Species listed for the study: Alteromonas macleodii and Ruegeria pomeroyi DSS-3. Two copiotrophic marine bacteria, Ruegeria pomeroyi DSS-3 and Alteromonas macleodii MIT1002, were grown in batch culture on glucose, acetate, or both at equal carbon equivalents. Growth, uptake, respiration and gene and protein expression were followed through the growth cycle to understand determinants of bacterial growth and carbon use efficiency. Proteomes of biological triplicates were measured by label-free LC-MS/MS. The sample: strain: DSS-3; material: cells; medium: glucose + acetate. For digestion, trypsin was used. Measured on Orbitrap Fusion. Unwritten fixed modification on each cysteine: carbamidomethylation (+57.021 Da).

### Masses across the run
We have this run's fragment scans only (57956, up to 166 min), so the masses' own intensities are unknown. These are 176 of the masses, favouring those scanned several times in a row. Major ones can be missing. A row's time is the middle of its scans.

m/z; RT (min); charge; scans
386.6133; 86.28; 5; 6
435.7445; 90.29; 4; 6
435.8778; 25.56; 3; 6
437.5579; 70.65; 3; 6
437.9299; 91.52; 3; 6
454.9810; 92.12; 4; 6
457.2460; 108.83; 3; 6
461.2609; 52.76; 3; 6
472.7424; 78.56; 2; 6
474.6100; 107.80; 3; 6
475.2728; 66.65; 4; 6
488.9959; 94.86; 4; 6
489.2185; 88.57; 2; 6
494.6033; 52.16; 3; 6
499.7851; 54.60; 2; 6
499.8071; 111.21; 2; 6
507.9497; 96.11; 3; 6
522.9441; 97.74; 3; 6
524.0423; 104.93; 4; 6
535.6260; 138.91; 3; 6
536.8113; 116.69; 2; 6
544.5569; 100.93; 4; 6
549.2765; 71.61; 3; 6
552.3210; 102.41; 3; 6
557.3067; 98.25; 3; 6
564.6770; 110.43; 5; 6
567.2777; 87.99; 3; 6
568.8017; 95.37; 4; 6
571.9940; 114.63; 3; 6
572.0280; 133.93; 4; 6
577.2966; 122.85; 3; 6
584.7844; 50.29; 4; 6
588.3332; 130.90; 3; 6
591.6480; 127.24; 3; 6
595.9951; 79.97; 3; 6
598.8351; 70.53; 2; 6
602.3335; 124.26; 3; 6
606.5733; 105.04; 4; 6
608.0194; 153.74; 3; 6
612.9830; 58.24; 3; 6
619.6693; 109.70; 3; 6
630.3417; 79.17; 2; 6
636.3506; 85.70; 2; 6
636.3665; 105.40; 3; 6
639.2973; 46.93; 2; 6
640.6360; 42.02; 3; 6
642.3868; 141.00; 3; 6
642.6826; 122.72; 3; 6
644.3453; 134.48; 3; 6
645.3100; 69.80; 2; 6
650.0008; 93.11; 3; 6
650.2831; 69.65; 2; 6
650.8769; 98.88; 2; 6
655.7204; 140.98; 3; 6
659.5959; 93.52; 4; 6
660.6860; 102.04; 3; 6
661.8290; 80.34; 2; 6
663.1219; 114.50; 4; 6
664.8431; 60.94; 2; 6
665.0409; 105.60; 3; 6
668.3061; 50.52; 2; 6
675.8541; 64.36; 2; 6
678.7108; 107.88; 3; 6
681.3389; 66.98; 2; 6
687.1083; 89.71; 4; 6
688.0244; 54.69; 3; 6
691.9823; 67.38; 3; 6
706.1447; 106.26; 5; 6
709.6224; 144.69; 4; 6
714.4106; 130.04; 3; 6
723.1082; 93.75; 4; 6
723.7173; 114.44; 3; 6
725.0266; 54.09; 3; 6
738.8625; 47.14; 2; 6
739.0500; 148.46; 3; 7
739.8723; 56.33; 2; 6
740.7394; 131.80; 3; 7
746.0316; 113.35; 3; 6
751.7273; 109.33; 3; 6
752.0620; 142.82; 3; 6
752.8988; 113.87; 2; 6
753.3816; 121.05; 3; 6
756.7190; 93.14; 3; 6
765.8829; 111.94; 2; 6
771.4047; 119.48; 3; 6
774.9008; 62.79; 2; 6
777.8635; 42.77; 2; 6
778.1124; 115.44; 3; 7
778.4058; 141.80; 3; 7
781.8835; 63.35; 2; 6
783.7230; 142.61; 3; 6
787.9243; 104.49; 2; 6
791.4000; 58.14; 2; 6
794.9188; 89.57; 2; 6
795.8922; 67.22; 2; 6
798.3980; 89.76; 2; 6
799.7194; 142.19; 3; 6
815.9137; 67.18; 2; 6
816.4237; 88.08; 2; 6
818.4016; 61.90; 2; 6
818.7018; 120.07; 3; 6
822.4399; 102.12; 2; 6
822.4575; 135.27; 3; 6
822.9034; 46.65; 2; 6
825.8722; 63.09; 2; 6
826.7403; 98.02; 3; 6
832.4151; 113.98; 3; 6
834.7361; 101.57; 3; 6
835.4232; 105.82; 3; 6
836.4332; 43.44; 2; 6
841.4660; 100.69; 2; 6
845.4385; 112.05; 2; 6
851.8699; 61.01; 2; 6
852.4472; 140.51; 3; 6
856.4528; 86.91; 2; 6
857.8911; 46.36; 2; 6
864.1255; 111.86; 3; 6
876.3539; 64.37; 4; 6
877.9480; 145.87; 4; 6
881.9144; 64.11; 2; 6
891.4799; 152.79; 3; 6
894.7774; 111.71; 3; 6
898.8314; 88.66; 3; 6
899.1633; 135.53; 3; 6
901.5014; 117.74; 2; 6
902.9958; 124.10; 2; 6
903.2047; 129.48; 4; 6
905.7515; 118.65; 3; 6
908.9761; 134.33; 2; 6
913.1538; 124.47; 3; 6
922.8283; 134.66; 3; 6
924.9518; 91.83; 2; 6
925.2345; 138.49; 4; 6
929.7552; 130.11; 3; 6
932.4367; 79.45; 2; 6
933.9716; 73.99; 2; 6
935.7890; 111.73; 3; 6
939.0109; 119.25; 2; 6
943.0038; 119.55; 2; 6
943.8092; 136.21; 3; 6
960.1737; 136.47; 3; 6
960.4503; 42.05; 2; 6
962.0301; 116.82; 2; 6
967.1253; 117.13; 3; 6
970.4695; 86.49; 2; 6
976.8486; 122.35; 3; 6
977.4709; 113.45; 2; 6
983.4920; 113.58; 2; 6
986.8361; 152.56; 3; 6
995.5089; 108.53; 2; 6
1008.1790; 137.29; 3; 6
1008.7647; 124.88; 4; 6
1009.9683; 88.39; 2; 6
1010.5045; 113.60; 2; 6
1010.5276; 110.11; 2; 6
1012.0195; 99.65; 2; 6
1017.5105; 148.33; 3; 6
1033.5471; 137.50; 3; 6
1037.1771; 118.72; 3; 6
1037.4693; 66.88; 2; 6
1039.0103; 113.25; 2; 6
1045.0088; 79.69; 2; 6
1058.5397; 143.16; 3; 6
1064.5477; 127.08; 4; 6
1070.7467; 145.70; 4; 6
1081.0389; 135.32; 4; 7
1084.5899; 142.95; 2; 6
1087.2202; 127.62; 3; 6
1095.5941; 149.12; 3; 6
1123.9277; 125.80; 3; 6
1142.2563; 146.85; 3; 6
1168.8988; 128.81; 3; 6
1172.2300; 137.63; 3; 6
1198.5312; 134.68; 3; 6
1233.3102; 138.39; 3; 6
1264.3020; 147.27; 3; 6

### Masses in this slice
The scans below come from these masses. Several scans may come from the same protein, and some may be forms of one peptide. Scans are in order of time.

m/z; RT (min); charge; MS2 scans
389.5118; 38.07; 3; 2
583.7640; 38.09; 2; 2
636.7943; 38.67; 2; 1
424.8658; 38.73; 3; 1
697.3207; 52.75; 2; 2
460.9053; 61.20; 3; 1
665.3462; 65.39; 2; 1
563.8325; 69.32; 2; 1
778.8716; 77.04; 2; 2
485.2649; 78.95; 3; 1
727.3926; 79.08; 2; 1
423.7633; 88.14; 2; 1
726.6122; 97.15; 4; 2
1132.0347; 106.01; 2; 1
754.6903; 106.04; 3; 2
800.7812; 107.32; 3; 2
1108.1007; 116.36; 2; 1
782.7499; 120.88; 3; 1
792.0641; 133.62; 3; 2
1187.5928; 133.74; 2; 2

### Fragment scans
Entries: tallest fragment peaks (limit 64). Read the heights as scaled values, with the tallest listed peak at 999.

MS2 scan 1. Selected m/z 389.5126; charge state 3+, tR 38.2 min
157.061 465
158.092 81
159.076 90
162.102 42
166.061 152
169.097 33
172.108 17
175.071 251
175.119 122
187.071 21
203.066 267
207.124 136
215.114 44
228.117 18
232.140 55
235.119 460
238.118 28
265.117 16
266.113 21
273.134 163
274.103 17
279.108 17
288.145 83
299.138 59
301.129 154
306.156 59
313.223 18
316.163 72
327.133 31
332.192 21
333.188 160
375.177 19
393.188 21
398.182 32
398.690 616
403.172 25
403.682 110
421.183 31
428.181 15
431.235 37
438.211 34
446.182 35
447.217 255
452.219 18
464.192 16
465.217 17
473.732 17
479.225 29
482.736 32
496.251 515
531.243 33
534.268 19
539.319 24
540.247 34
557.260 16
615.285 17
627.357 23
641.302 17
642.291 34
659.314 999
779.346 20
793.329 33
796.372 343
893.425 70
Interpretation: SDAPHYYTGR (prob. 0.99)
Annotation: y1+ 175.12, y2+ 232.14, y3+ 333.19, y4+ 496.25, y5+ 659.31, y6+ 796.37, y6++ 398.69, y7+ 893.43, y7++ 447.22, y8++ 482.74, y9++ 540.25, b2+ 203.07, b3+ 274.10, y1-NH3+ 158.09, y2-NH3+ 215.11, y3-NH3+ 316.16, y4-NH3+ 479.23, y5-H2O+ 641.30, y5-NH3+ 642.29, y6-NH3+ 779.35, y7-H2O++ 438.21, y8-H2O++ 473.73, y9-H2O++ 531.24, b6-H2O++ 327.13, a2+ 175.07, int(TG) 159.08, int(AP) 169.10, int(DA) 187.07, int(PH-CO) 207.12, int(PH) 235.12, int(YT) 265.12, int(HY-CO) 273.13, int(HY) 301.13, int(APH) 306.16, int(PHY) 398.18, int(DAPH) 421.18, int(YYT) 428.18, int(HYY) 464.19

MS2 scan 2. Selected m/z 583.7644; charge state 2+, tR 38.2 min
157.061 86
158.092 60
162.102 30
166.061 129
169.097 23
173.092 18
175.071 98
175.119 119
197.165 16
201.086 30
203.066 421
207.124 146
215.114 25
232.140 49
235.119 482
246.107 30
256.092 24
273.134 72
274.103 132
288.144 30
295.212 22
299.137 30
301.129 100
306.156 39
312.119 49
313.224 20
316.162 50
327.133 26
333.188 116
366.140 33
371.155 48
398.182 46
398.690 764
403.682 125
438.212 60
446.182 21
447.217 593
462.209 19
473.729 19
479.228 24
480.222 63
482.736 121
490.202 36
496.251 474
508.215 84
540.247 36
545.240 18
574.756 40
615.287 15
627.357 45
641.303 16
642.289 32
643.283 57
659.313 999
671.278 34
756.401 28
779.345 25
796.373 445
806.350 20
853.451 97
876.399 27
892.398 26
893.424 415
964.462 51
Same neutral mass as scan 1, in a different charge state and at about the same time. Recurring here: scan 1's y4+, y5+, y6+, y6++, y7+, y7++, y8++ and y9++.
Interpretation: SDAPHYYTGR (prob. 0.99)
Annotation: y1+ 175.12, y2+ 232.14, y3+ 333.19, y4+ 496.25, y5+ 659.31, y6+ 796.37, y6++ 398.69, y7+ 893.42, y7++ 447.22, y8+ 964.46, y8++ 482.74, y9++ 540.25, b2+ 203.07, b3+ 274.10, b4+ 371.16, b5+ 508.22, b6+ 671.28, y1-NH3+ 158.09, y2-NH3+ 215.11, y3-NH3+ 316.16, y4-NH3+ 479.23, y5-H2O+ 641.30, y5-NH3+ 642.29, y6-NH3+ 779.35, y7-NH3+ 876.40, y7-H2O++ 438.21, y8-H2O++ 473.73, b3-H2O+ 256.09, b5-H2O+ 490.20, a2+ 175.07, a3+ 246.11, a5+ 480.22, a6+ 643.28, prec-H2O++ 574.76, int(AP) 169.10, int(PH-CO) 207.12, int(PH) 235.12, int(HY-CO) 273.13, int(YY-CO) 299.14, int(HY) 301.13, int(APH) 306.16, int(YY) 327.13, int(PHY) 398.18

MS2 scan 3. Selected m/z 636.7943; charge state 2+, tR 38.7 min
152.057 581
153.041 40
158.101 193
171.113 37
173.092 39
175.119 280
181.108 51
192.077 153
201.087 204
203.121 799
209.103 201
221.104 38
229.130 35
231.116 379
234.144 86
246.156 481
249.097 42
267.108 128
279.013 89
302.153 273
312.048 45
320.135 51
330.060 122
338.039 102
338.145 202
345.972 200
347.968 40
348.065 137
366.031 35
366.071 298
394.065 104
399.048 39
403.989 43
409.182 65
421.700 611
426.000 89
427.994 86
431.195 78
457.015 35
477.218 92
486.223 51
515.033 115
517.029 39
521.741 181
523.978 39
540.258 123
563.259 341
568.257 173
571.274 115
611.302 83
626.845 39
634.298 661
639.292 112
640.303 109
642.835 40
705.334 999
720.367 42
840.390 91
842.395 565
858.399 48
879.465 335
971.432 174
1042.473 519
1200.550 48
Interpretation: MVAEHAAGMEAR (prob. 0.99)
Annotation: y1+ 175.12, y2+ 246.16, y5+ 563.26, y6+ 634.30, y7+ 705.33, y8+ 842.40, y8++ 421.70, y9+ 971.43, y9++ 486.22, y10+ 1042.47, y10++ 521.74, y11++ 571.27, b2+ 231.12, b3+ 302.15, b4+ 431.20, b5+ 568.26, b6+ 639.29, y2-NH3+ 229.13, y9-H2O++ 477.22, a2+ 203.12, a5+ 540.26, int(VA) 171.11, int(AE-CO) 173.09, int(HA-CO) 181.11, int(AE) 201.09, int(HA) 209.10, int(EH-H2O) 249.10, int(EH) 267.11, int(AEH-H2O) 320.14, int(AEH) 338.15, int(AEHA) 409.18

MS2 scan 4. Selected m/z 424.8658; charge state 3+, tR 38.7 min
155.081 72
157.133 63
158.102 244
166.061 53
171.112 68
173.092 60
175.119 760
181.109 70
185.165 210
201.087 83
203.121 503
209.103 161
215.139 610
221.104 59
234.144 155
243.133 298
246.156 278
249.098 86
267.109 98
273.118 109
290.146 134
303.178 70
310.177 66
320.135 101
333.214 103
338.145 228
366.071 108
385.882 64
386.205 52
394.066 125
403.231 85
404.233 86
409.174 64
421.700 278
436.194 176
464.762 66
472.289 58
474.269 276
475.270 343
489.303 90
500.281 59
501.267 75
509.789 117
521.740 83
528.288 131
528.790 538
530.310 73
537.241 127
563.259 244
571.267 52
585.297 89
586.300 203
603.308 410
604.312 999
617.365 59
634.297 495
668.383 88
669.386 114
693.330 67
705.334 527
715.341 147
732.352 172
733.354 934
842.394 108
Same neutral mass as scan 3, at another charge and at about the same time. Shared peaks include that scan's y1+, y2+, y5+, y6+, y7+, y8+, y8++ and y10++.
Interpretation: MVAEHAAGMEAR (prob. 0.99)
Annotation: y1+ 175.12, y2+ 246.16, y5+ 563.26, y6+ 634.30, y7+ 705.33, y8+ 842.39, y8++ 421.70, y10++ 521.74, a2+ 203.12, int(AEH-H2O) 320.14, int(AEH) 338.15

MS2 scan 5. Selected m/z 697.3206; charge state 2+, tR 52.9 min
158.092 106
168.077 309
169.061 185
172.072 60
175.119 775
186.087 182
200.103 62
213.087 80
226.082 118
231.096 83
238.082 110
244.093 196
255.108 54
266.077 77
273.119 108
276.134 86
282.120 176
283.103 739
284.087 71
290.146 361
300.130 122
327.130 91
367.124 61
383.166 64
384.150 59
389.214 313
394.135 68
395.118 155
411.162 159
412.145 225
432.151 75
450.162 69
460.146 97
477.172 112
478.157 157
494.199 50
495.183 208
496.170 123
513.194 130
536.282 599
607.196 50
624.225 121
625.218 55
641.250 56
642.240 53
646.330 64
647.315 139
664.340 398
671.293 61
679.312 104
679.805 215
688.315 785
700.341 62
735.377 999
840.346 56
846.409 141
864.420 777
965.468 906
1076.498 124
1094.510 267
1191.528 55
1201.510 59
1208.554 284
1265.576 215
Interpretation: QGNETEAQFVDR (prob. 0.99)
Annotation: y1+ 175.12, y2+ 290.15, y3+ 389.21, y4+ 536.28, y5+ 664.34, y6+ 735.38, y7+ 864.42, y8+ 965.47, y9+ 1094.51, y10+ 1208.55, y11+ 1265.58, b2+ 186.09, b3+ 300.13, y2-NH3+ 273.12, y5-H2O+ 646.33, y5-NH3+ 647.32, y7-H2O+ 846.41, y9-H2O+ 1076.50, y10-NH3+ 1191.53, b2-H2O+ 168.08, b2-NH3+ 169.06, b3-H2O+ 282.12, b3-NH3+ 283.10, b4-H2O+ 411.16, b4-NH3+ 412.15, b5-NH3+ 513.19, b6-H2O+ 641.25, b6-NH3+ 642.24, b8-H2O+ 840.35, b11-H2O+ 1201.51, a2+ 158.09, prec-H2O++ 688.32, int(GN) 172.07, int(AQ) 200.10, int(ET-H2O) 213.09, int(NE-H2O) 226.08, int(ET) 231.10, int(NE) 244.09, int(QF) 276.13

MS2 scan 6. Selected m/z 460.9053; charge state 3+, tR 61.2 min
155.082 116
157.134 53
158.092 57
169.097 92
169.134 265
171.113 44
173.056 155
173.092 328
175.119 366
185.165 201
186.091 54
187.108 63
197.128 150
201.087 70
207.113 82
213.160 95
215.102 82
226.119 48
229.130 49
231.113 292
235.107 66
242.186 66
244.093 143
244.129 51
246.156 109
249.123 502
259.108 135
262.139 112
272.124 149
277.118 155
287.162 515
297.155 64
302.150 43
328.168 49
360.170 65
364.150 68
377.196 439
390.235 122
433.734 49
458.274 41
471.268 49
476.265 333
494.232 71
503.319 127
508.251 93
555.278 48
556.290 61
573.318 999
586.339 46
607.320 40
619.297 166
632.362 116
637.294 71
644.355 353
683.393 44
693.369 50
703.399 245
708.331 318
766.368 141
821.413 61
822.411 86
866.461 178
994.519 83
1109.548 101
Interpretation: TAVDGAYAELKDK (prob. 0.99)
Annotation: y2+ 262.14, y3+ 390.24, y4+ 503.32, y5+ 632.36, y6+ 703.40, y7+ 866.46, y7++ 433.73, y9+ 994.52, y10+ 1109.55, y10++ 555.28, b2+ 173.09, y2-H2O+ 244.13, y3-NH3++ 187.11, b2-H2O+ 155.08
Probably mixed in: EFAPVMAR (2+, m/z 460.74): y1+ 175.12, y2+ 246.16, b2+ 277.12, y3+ 377.20, y4+ 476.27, y5+ 573.32, y6+ 644.36

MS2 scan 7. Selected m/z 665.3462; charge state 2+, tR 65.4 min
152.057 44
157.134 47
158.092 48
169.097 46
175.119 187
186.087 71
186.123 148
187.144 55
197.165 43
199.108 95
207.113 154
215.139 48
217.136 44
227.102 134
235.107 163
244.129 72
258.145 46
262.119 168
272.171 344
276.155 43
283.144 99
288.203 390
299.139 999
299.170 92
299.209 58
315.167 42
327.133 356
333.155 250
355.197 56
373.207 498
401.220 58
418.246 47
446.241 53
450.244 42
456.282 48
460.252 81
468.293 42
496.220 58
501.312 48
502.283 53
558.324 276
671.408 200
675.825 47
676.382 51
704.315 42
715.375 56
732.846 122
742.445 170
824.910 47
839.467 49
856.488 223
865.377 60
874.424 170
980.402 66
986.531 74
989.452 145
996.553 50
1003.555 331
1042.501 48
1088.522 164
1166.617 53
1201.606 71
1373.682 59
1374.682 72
Interpretation: YYFNAIGKPEK (prob. 0.99)
Annotation: y2+ 276.16, y3+ 373.21, y5+ 558.32, y6+ 671.41, y7+ 742.45, y8+ 856.49, y9+ 1003.56, y9++ 502.28, y10+ 1166.62, b2+ 327.13, y2-H2O+ 258.15, y3-H2O+ 355.20, y8-NH3+ 839.47, y9-NH3+ 986.53, a2+ 299.14, int(NA-CO) 158.09, int(NA) 186.09, int(GK) 186.12, int(PE-CO) 199.11, int(PE) 227.10, int(FN) 262.12, int(NAI) 299.17, int(IGK) 299.21, int(FNA) 333.16, int(FNAI) 446.24, int(YFNA) 496.22

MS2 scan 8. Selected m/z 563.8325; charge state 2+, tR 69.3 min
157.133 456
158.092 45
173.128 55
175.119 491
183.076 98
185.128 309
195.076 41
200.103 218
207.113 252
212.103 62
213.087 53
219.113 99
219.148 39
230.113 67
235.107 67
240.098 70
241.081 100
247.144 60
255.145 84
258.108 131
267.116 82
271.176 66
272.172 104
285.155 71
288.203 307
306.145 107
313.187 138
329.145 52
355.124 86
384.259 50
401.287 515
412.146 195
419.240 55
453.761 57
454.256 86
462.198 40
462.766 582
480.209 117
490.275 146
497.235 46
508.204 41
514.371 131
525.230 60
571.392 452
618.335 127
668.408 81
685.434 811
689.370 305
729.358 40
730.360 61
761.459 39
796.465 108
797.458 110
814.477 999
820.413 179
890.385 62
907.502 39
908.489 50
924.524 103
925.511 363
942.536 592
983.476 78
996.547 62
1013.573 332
Interpretation: LAQENGLLIR (prob. 0.99)
Annotation: y1+ 175.12, y2+ 288.20, y3+ 401.29, y4+ 514.37, y5+ 571.39, y6+ 685.43, y7+ 814.48, y8+ 942.54, y9+ 1013.57, b2+ 185.13, b3+ 313.19, y1-NH3+ 158.09, y2-NH3+ 271.18, y3-NH3+ 384.26, y6-NH3+ 668.41, y7-H2O+ 796.47, y7-NH3+ 797.46, y8-H2O+ 924.52, y8-NH3+ 925.51, y8-H2O++ 462.77, y9-NH3+ 996.55, a2+ 157.13, int(AQ) 200.10, int(QE-CO) 230.11, int(QE-H2O) 240.10, int(QE) 258.11, int(NGL) 285.16, int(AQE) 329.15

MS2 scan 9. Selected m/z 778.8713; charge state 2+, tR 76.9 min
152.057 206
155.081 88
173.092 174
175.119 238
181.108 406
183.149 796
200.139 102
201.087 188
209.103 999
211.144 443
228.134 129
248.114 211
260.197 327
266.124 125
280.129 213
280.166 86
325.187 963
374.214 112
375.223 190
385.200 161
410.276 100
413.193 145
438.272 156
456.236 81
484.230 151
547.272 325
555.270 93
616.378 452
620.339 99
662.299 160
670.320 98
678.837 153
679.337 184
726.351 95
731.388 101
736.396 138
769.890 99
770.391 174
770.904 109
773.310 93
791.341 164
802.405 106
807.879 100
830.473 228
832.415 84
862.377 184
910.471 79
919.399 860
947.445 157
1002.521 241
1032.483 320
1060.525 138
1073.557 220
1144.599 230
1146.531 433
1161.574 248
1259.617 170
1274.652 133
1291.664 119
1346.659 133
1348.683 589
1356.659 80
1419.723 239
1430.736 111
Interpretation: EAPLNLGAEDGDDLK (prob. 0.90)
Annotation: y2+ 260.20, y3+ 375.22, y5+ 547.27, y6+ 662.30, y7+ 791.34, y8+ 862.38, y9+ 919.40, y10+ 1032.48, y11+ 1146.53, y12+ 1259.62, y13+ 1356.66, y13++ 678.84, b2+ 201.09, y13-NH3++ 670.32, b3-H2O+ 280.13, b6-H2O+ 620.34, a2+ 173.09, int(PLN) 325.19, int(PLNL) 438.27, y13++ M+1 679.34
Probably mixed in: HAGFAAGDVDTGLIGR (2+, m/z 778.89): y1+ 175.12, b2+ 209.10, b3+ 266.12, b4+ 413.19, b5+ 484.23, b6+ 555.27, y6+ 616.38, y8+ 830.47, y10+ 1002.52, y11+ 1073.56, y12+ 1144.60, y13+ 1291.66, y14+ 1348.68, y15+ 1419.72

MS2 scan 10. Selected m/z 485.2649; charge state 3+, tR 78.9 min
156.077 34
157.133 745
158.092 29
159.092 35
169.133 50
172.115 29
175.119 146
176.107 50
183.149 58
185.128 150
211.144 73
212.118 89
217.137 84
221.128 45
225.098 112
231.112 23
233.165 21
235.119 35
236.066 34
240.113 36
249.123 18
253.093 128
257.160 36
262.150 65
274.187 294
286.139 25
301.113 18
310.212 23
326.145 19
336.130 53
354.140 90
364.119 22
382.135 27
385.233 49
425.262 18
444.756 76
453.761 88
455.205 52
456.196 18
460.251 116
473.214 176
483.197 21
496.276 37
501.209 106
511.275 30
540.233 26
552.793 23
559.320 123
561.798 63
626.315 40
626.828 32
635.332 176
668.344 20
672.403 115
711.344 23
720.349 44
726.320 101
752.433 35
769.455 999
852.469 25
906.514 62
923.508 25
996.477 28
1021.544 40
Interpretation: AIFTDHPLVGEVR (prob. 0.99)
Annotation: y1+ 175.12, y2+ 274.19, y4+ 460.25, y5+ 559.32, y6+ 672.40, y7+ 769.46, y7++ 385.23, y8+ 906.51, y8++ 453.76, y9+ 1021.54, y9++ 511.28, y10++ 561.80, y11++ 635.33, b2+ 185.13, y1-NH3+ 158.09, y2-NH3+ 257.16, y7-NH3+ 752.43, y8-H2O++ 444.76, y10-H2O++ 552.79, a2+ 157.13, int(PL-CO) 183.15, int(PL) 211.14, int(FT-CO) 221.13, int(DH-CO) 225.10, int(FT-H2O) 231.11, int(HP) 235.12, int(FT) 249.12, int(DH) 253.09, int(VGE) 286.14, int(PLV) 310.21, int(TDH-H2O) 336.13, int(TDH) 354.14, int(PLVGE) 496.28, int(FTDH) 501.21

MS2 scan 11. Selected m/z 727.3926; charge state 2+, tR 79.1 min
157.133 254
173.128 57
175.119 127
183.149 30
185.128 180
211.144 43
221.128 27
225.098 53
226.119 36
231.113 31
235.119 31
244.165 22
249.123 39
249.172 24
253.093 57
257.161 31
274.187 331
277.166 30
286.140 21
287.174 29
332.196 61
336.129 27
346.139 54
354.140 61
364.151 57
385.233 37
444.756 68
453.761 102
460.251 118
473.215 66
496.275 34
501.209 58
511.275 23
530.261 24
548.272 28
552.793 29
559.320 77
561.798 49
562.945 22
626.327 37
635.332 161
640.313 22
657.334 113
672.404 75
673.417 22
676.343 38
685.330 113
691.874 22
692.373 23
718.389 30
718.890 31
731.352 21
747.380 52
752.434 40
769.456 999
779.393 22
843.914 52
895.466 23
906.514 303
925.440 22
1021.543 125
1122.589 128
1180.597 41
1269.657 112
The same neutral mass as scan 10, at another charge and at about the same time. Shared peaks include that scan's y7+, y7++, y8+, y8++, y9+, y9++, y10++ and y11++.
Interpretation: AIFTDHPLVGEVR (prob. 0.99)
Annotation: y1+ 175.12, y2+ 274.19, y4+ 460.25, y5+ 559.32, y6+ 672.40, y7+ 769.46, y7++ 385.23, y8+ 906.51, y8++ 453.76, y9+ 1021.54, y9++ 511.28, y10+ 1122.59, y10++ 561.80, y11+ 1269.66, y11++ 635.33, y12++ 691.87, b2+ 185.13, b3+ 332.20, b5+ 548.27, b6+ 685.33, b8+ 895.47, b11+ 1180.60, y2-NH3+ 257.16, y7-NH3+ 752.43, y8-H2O++ 444.76, y10-H2O++ 552.79, y11-H2O++ 626.33, b5-H2O+ 530.26, a2+ 157.13, a6+ 657.33, prec-H2O++ 718.39, int(PL-CO) 183.15, int(PL) 211.14, int(FT-CO) 221.13, int(DH-CO) 225.10, int(FT-H2O) 231.11, int(HP) 235.12, int(FT) 249.12, int(DH) 253.09, int(VGE) 286.14, int(TDH-H2O) 336.13, int(FTD-H2O) 346.14, int(TDH) 354.14, int(FTD) 364.15, int(PLVGE) 496.28, int(FTDH) 501.21, y12++ M+1 692.37, prec-H2O++ M+1 718.89

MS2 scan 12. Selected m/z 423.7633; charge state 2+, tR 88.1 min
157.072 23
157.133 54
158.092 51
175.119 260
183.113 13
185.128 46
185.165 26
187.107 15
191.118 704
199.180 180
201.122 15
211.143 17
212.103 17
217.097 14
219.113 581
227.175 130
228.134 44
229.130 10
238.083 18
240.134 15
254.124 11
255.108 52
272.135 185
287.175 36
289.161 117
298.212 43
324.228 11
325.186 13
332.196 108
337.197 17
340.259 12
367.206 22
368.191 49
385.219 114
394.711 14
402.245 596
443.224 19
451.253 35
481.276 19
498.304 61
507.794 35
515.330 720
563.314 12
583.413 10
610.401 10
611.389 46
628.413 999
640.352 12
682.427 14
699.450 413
Interpretation: FALLLNR (prob. 0.99)
Annotation: y1+ 175.12, y2+ 289.16, y3+ 402.25, y4+ 515.33, y5+ 628.41, y6+ 699.45, b2+ 219.11, b3+ 332.20, y1-NH3+ 158.09, y2-NH3+ 272.14, y3-NH3+ 385.22, y4-NH3+ 498.30, y5-NH3+ 611.39, y6-NH3+ 682.43, a2+ 191.12, int(AL-CO) 157.13, int(AL) 185.13, int(LL-CO) 199.18, int(LL) 227.18, int(LN) 228.13, int(ALL) 298.21, int(LLL) 340.26

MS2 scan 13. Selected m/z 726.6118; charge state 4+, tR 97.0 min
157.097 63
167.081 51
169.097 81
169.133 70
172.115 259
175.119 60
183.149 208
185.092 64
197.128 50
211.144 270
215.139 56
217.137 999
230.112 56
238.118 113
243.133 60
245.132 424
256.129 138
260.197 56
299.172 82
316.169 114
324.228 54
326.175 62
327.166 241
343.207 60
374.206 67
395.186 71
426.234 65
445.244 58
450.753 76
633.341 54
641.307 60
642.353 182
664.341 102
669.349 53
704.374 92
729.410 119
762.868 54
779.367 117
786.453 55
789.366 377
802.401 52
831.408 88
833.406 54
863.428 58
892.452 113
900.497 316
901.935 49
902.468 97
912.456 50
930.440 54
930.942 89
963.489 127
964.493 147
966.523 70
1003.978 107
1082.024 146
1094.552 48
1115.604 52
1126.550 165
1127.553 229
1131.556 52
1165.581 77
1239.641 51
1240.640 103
Interpretation: MIAPSAAVGVFGHGYTYSGHPVACAAALK (prob. 0.90)
Annotation: y2+ 260.20, y6+ 633.34, y7+ 704.37, y9+ 900.50, y9++ 450.75, y16++ 833.41, y17++ 901.94, y18++ 930.44, y19++ 1003.98, y21++ 1082.02, y22++ 1131.56, y26+++ 863.43, b2+ 245.13, b3+ 316.17, a2+ 217.14, int(SAA) 230.11, int(APS-H2O) 238.12, int(APS) 256.13, int(AAVG) 299.17, int(APSA) 327.17, int(PSAAV) 426.23, y18++ M+1 930.94

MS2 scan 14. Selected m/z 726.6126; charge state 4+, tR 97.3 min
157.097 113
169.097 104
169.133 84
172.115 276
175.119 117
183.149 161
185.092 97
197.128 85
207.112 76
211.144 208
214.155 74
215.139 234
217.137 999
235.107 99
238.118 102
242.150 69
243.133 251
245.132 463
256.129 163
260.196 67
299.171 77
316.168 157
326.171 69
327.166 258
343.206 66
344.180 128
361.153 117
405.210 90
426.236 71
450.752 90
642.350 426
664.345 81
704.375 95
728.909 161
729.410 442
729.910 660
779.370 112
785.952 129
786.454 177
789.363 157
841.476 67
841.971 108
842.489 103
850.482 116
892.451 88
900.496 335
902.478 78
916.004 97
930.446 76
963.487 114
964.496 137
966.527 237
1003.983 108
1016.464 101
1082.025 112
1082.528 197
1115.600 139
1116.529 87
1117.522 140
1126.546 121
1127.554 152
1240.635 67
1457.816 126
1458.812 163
Same precursor as scan 13 and at about the same time. Recurring here: that scan's b3+, y2+, y7+, y9+, y9++, y18++, y19++ and y21++.
Interpretation: MIAPSAAVGVFGHGYTYSGHPVACAAALK (prob. 0.90)
Annotation: y2+ 260.20, y7+ 704.38, y9+ 900.50, y9++ 450.75, y18++ 930.45, y19++ 1003.98, y21++ 1082.03, b2+ 245.13, b3+ 316.17, y7-NH3++ 344.18, a2+ 217.14, int(APS-H2O) 238.12, int(AAV) 242.15, int(APS) 256.13, int(AAVG) 299.17, int(APSA) 327.17, int(PSAAV) 426.24, y21++ M+1 1082.53

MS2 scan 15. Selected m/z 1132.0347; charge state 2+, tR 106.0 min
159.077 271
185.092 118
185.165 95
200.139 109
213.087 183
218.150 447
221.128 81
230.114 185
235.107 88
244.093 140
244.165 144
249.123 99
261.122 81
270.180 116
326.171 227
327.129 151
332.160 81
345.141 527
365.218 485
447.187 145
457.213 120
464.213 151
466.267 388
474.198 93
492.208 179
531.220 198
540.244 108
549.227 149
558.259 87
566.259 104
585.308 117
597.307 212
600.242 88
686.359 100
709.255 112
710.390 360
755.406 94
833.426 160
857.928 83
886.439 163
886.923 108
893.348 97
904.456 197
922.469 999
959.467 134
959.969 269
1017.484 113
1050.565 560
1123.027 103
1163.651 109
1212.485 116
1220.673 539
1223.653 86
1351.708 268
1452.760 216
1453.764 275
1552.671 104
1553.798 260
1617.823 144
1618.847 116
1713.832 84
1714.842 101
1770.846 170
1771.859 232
Interpretation: TGADFGCTTMGIKPDLMTFAK as its M+1 isotope (prob. 0.99)
Annotation: y2+ 218.15, y3+ 365.22, y4+ 466.27, y5+ 597.31, y6+ 710.39, y8+ 922.47, y9+ 1050.57, y10+ 1163.65, y11+ 1220.67, y12+ 1351.71, y13+ 1452.76, y14+ 1553.80, y15+ 1713.83, y16+ 1770.85, y17++ 959.47, b2+ 159.08, b3+ 230.11, b4+ 345.14, b5+ 492.21, b6+ 549.23, b7+ 709.26, b15+ 1552.67, y2-H2O+ 200.14, y8-H2O+ 904.46, b4-H2O+ 327.13, b5-H2O+ 474.20, b6-H2O+ 531.22, b9-H2O+ 893.35, a5+ 464.21, prec-NH3++ 1123.03, int(PD-CO) 185.09, int(PD) 213.09, int(TF-CO) 221.13, int(GAD) 244.09, int(TF) 249.12, int(PDL) 326.17, int(PDLM) 457.21, int(PDLMT) 558.26, y17++ M+1 959.97, y13+ M+1 1453.76, y15+ M+1 1714.84, y16+ M+1 1771.86

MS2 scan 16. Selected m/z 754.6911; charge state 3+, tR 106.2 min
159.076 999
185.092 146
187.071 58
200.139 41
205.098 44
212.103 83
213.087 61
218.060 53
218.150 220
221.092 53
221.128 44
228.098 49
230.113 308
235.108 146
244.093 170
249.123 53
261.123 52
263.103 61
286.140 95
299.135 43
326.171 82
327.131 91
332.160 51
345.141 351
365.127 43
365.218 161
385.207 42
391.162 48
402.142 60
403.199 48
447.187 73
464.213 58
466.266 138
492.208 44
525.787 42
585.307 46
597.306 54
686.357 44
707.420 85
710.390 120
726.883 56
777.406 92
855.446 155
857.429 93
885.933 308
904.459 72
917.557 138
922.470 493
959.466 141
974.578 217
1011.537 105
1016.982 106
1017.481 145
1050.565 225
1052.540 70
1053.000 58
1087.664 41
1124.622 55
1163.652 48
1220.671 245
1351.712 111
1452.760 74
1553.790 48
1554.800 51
Interpretation: TGADFGCTTMGIKPDLMTFAK (prob. 0.99)
Annotation: y2+ 218.15, y3+ 365.22, y4+ 466.27, y5+ 597.31, y6+ 710.39, y8+ 922.47, y9+ 1050.57, y9++ 525.79, y10+ 1163.65, y11+ 1220.67, y12+ 1351.71, y13+ 1452.76, y13++ 726.88, y14++ 777.41, y15++ 857.43, y16++ 885.93, y17++ 959.47, y18++ 1016.98, b2+ 159.08, b3+ 230.11, b4+ 345.14, b5+ 492.21, y2-H2O+ 200.14, y8-H2O+ 904.46, b3-H2O+ 212.10, b4-H2O+ 327.13, a5+ 464.21, int(PD-CO) 185.09, int(AD) 187.07, int(FG) 205.10, int(PD) 213.09, int(GC) 218.06, int(TF-CO) 221.13, int(DF-CO) 235.11, int(GAD) 244.09, int(TF) 249.12, int(DF) 263.10, int(PDL) 326.17, int(FGC) 365.13, int(GADF) 391.16, int(TMGI) 403.20, y18++ M+1 1017.48

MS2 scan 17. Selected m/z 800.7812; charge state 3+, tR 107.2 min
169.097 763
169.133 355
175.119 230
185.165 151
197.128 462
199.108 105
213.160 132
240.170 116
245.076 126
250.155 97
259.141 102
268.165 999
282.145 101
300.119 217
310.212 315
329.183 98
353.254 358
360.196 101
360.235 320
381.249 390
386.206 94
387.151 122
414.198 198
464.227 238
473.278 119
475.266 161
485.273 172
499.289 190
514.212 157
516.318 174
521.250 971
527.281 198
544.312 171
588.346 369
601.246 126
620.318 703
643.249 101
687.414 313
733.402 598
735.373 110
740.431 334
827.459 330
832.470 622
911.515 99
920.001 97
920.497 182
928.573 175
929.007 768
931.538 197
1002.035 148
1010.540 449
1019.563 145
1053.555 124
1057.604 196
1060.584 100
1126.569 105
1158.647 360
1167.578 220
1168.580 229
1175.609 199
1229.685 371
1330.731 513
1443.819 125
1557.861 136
Interpretation: APVIYPTTNLTATEQLVLDRGK (prob. 0.90)
Annotation: y3+ 360.24, y4+ 475.27, y5+ 588.35, y6+ 687.41, y9+ 1057.60, y10+ 1158.65, y11+ 1229.69, y12+ 1330.73, y13+ 1443.82, y14+ 1557.86, y17++ 929.01, y18++ 1010.54, b2+ 169.10, b3+ 268.17, b4+ 381.25, b5+ 544.31, y17-H2O++ 920.00, y17-NH3++ 920.50, b3-H2O+ 250.16, b10-NH3+ 1053.56, a3+ 240.17, a4+ 353.25, a5+ 516.32, int(PV-CO) 169.13, int(VI-CO) 185.17, int(PV) 197.13, int(PT) 199.11, int(VI) 213.16, int(PVI) 310.21, int(TNL) 329.18, int(PTTN) 414.20, int(PVIY) 473.28, int(PTTNL) 527.28
Probably mixed in: AALKDAGISPSDVDEVVLVGGMTR (3+, m/z 800.75): y1+ 175.12, y4+ 464.23, b5+ 499.29, y5+ 521.25, y6+ 620.32, y7+ 733.40, b8+ 740.43, b9+ 827.46, y8+ 832.47, y9+ 931.54, y10+ 1060.58, b12+ 1126.57, y11+ 1175.61

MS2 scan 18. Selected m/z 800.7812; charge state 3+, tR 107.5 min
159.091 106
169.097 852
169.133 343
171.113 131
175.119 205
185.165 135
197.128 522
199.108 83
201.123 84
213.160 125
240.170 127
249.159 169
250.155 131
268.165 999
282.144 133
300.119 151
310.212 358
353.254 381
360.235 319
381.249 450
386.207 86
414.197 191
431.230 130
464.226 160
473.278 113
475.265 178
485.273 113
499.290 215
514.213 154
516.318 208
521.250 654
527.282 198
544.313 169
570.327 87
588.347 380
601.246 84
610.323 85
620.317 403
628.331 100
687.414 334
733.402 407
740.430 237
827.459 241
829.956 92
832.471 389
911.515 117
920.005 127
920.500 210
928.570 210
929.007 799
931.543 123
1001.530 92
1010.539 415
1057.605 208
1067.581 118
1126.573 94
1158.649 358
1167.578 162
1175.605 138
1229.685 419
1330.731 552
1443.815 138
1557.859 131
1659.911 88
Same precursor as scan 17 and at about the same time. The peaks in common include scan 17's y9+, y10+, y11+, y12+, y13+, y14+, y17++ and y18++.
Interpretation: APVIYPTTNLTATEQLVLDRGK (prob. 0.90)
Annotation: y3+ 360.24, y4+ 475.27, y5+ 588.35, y6+ 687.41, y9+ 1057.61, y10+ 1158.65, y11+ 1229.69, y12+ 1330.73, y13+ 1443.82, y14+ 1557.86, y15++ 829.96, y17++ 929.01, y18++ 1010.54, b2+ 169.10, b3+ 268.17, b4+ 381.25, b5+ 544.31, y17-H2O++ 920.01, y17-NH3++ 920.50, y18-H2O++ 1001.53, b3-H2O+ 250.16, a3+ 240.17, a4+ 353.25, a5+ 516.32, int(PV-CO) 169.13, int(PT-CO) 171.11, int(VI-CO) 185.17, int(PV) 197.13, int(PT) 199.11, int(VI) 213.16, int(PVI) 310.21, int(PTTN) 414.20, int(PVIY) 473.28, int(PTTNL) 527.28, int(PTTNLT) 628.33
Probably mixed in: AALKDAGISPSDVDEVVLVGGMTR (3+, m/z 800.75): y1+ 175.12, y4+ 464.23, b5+ 499.29, y5+ 521.25, b6+ 570.33, y6+ 620.32, y7+ 733.40, b8+ 740.43, b9+ 827.46, y8+ 832.47, y9+ 931.54, b12+ 1126.57, y11+ 1175.61

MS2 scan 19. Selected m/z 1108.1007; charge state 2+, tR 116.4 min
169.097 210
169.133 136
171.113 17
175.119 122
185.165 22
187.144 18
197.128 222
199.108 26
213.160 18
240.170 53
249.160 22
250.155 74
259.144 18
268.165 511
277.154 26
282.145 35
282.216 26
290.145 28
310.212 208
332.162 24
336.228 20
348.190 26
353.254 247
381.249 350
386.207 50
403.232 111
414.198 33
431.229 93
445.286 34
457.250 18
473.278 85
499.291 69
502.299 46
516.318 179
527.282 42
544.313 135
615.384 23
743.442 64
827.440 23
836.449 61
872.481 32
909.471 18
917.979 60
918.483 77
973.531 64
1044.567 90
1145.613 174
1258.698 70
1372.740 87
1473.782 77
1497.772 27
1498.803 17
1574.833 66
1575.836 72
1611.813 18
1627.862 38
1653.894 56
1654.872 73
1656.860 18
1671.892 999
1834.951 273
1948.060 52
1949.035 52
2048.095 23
Relative to scan 17, the neutral mass is about 185.13 Da lighter. Recurring here: scan 17's b2+, b3+, b4+ and b5+. Moved by the same mass: scan 17's y9+ to 872.48 (y7+ here), y10+ to 973.53 (y8+ here), y11+ to 1044.57 (y9+ here), y12+ to 1145.61 (y10+ here), y13+ to 1258.70 (y11+ here).
Interpretation: APVIYPTTNLTATEQLVLDR (prob. 0.99)
Annotation: y1+ 175.12, y2+ 290.15, y3+ 403.23, y4+ 502.30, y5+ 615.38, y6+ 743.44, y7+ 872.48, y8+ 973.53, y9+ 1044.57, y10+ 1145.61, y11+ 1258.70, y12+ 1372.74, y13+ 1473.78, y14+ 1574.83, y15+ 1671.89, y15++ 836.45, y16+ 1834.95, y16++ 917.98, b2+ 169.10, b3+ 268.17, b4+ 381.25, b5+ 544.31, y3-NH3+ 386.21, y15-NH3+ 1654.87, y15-H2O++ 827.44, y16-NH3++ 909.47, b3-H2O+ 250.16, a3+ 240.17, a4+ 353.25, a5+ 516.32, int(PV-CO) 169.13, int(PT-CO) 171.11, int(VI-CO) 185.17, int(PV) 197.13, int(PT) 199.11, int(VI) 213.16, int(IY-CO) 249.16, int(IY) 277.15, int(PVI) 310.21, int(PTTN) 414.20, int(PVIY) 473.28, int(PTTNL) 527.28, y16++ M+1 918.48, y14+ M+1 1575.84

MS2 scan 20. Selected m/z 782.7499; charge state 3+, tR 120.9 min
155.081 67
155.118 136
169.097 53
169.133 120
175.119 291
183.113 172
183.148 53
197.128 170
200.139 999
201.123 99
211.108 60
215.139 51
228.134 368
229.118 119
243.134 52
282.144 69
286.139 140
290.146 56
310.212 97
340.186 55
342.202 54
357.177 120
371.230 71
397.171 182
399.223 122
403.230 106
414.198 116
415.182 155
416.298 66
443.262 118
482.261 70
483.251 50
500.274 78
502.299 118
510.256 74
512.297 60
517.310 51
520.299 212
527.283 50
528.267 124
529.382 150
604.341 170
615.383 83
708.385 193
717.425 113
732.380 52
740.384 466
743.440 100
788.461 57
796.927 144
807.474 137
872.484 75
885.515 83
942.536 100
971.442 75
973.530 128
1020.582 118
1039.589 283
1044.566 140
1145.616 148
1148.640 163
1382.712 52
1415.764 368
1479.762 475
Compared with scan 19, the neutral mass is about 131.04 Da heavier. Shared peaks include that scan's y3+, y4+, y5+, y6+, y7+, y8+, y9+ and y10+.
Interpretation: MAPVIYPTTNLTATEQLVLDR (prob. 0.90)
Annotation: y1+ 175.12, y2+ 290.15, y3+ 403.23, y4+ 502.30, y5+ 615.38, y6+ 743.44, y7+ 872.48, y8+ 973.53, y9+ 1044.57, y10+ 1145.62
Probably mixed in: NIEGLDILPSM(+15.99)GANVYDILKR (3+, m/z 783.08): b2+ 228.13, b3+ 357.18, b4+ 414.20, y3+ 416.30, b5+ 527.28, y4+ 529.38, y6+ 807.47, y8+ 1020.58, y10+ 1148.64, y12+ 1382.71, y13+ 1479.76

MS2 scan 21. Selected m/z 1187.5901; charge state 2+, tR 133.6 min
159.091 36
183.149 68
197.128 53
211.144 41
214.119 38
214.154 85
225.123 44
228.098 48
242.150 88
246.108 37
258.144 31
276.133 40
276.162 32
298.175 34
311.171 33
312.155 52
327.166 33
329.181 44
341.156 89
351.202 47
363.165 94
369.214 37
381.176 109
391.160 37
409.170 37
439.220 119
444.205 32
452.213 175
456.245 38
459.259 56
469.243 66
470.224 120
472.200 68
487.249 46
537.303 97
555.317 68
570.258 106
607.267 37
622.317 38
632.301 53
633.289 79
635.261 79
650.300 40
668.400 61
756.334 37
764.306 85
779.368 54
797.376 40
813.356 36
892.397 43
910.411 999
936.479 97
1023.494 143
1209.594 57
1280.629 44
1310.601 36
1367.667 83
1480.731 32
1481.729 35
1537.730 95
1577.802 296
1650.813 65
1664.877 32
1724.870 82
Interpretation: QLSSAYFPISASVIPGWMYEK (prob. 0.99)
Annotation: y3+ 439.22, y4+ 570.26, y5+ 756.33, y6+ 813.36, y7+ 910.41, y8+ 1023.49, y10+ 1209.59, y11+ 1280.63, y12+ 1367.67, y14+ 1577.80, y15+ 1724.87, b2+ 242.15, b3+ 329.18, b5+ 487.25, b7+ 797.38, y2-H2O+ 258.14, y7-H2O+ 892.40, b2-NH3+ 225.12, b3-H2O+ 311.17, b3-NH3+ 312.16, b5-H2O+ 469.24, b5-NH3+ 470.22, b6-H2O+ 632.30, b6-NH3+ 633.29, b7-H2O+ 779.37, a2+ 214.15, int(PI-CO) 183.15, int(PI) 211.14, int(SSA-H2O) 228.10, int(SSA) 246.11, int(PIS) 298.18, int(PISA) 369.21, int(SSAY) 409.17, int(PISAS) 456.25, int(PGWM) 472.20, int(PGWMY) 635.26, int(PGWMYE) 764.31, imm. W 159.09

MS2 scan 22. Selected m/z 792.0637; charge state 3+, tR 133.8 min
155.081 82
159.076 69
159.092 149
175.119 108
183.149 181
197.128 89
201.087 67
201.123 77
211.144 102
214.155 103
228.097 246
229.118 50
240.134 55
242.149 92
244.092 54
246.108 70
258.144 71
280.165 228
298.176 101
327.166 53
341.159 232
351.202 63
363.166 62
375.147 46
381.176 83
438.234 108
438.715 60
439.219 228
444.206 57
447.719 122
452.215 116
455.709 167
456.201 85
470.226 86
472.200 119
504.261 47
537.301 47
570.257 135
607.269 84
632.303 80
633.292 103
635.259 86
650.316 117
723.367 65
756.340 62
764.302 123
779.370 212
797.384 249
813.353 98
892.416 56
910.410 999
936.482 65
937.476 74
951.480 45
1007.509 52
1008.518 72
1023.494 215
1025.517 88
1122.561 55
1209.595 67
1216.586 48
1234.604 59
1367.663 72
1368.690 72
The same neutral mass as scan 21, in a different charge state and at about the same time. Recurring here: scan 21's y3+, y4+, y5+, y6+, y7+, y8+, y10+ and y12+.
Interpretation: QLSSAYFPISASVIPGWMYEK (prob. 0.99)
Annotation: y3+ 439.22, y4+ 570.26, y5+ 756.34, y6+ 813.35, y7+ 910.41, y7++ 455.71, y8+ 1023.49, y9+ 1122.56, y10+ 1209.60, y12+ 1367.66, b2+ 242.15, b6+ 650.32, b7+ 797.38, b9+ 1007.51, y2-H2O+ 258.14, b5-NH3+ 470.23, b6-H2O+ 632.30, b6-NH3+ 633.29, b7-H2O+ 779.37, b12-H2O+ 1234.60, a2+ 214.16, int(PG) 155.08, int(SA) 159.08, int(PI-CO) 183.15, int(LS) 201.12, int(PI) 211.14, int(SSA-H2O) 228.10, int(SSA) 246.11, int(PIS-H2O) 280.17, int(PIS) 298.18, int(PGW) 341.16, int(GWM) 375.15, int(PGWM) 472.20, int(PGWMY) 635.26, int(PGWMYE) 764.30, imm. W 159.09

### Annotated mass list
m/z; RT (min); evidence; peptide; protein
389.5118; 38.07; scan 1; SDAPHYYTGR; Aminotransferase, class III family (Q5LU89)
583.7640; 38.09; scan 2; SDAPHYYTGR; Aminotransferase, class III family (Q5LU89)
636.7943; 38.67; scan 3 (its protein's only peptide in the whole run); MVAEHAAGMEAR; Transcriptional regulator, LysR family (Q5LNB1) (rests on one peptide)
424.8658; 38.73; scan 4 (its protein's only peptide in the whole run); MVAEHAAGMEAR; Transcriptional regulator, LysR family (Q5LNB1) (rests on one peptide)
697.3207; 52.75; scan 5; QGNETEAQFVDR; Aminotransferase, class III family (Q5LU89)
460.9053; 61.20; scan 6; TAVDGAYAELKDK; Aminotransferase, class III family (Q5LU89)
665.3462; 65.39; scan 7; YYFNAIGKPEK; Aminotransferase, class III family (Q5LU89)
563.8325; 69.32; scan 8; LAQENGLLIR; Aminotransferase, class III family (Q5LU89)
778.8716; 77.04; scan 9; EAPLNLGAEDGDDLK; DUF2948 domain-containing protein (Q5LL89)
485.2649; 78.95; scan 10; AIFTDHPLVGEVR; Aminotransferase, class III family (Q5LU89)
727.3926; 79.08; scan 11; AIFTDHPLVGEVR; Aminotransferase, class III family (Q5LU89)
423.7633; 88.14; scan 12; FALLLNR; DUF2948 domain-containing protein (Q5LL89)
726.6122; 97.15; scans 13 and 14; MIAPSAAVGVFGHGYTYSGHPVACAAALK; Aminotransferase, class III family (Q5LU89)
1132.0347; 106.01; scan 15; TGADFGCTTMGIKPDLMTFAK as its M+1 isotope; Aminotransferase, class III family (Q5LU89)
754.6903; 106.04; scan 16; TGADFGCTTMGIKPDLMTFAK; Aminotransferase, class III family (Q5LU89)
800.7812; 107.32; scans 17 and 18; APVIYPTTNLTATEQLVLDRGK; Aminotransferase, class III family (Q5LU89)
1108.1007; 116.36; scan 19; APVIYPTTNLTATEQLVLDR; Aminotransferase, class III family (Q5LU89)
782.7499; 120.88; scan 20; MAPVIYPTTNLTATEQLVLDR; Aminotransferase, class III family (Q5LU89)
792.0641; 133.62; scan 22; QLSSAYFPISASVIPGWMYEK; Aminotransferase, class III family (Q5LU89)
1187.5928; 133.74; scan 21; QLSSAYFPISASVIPGWMYEK; Aminotransferase, class III family (Q5LU89)

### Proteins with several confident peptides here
- Scans 1, 2, 5, 6, 7, 8, 10, 11, 13, 14, 15, 16, 17, 18, 19, 20, 21 and 22: 12 peptides of Aminotransferase, class III family (SPO1166, Q5LU89). These scans cover residues 1-23, 116-126, 168-189, 254-324, 351-363, 395-404 and 433-445 of its 450 residues.
- Scans 9 and 12: 2 peptides of DUF2948 domain-containing protein (SPOA0138, Q5LL89). These scans cover residues 11-25 and 50-56 of its 158 residues.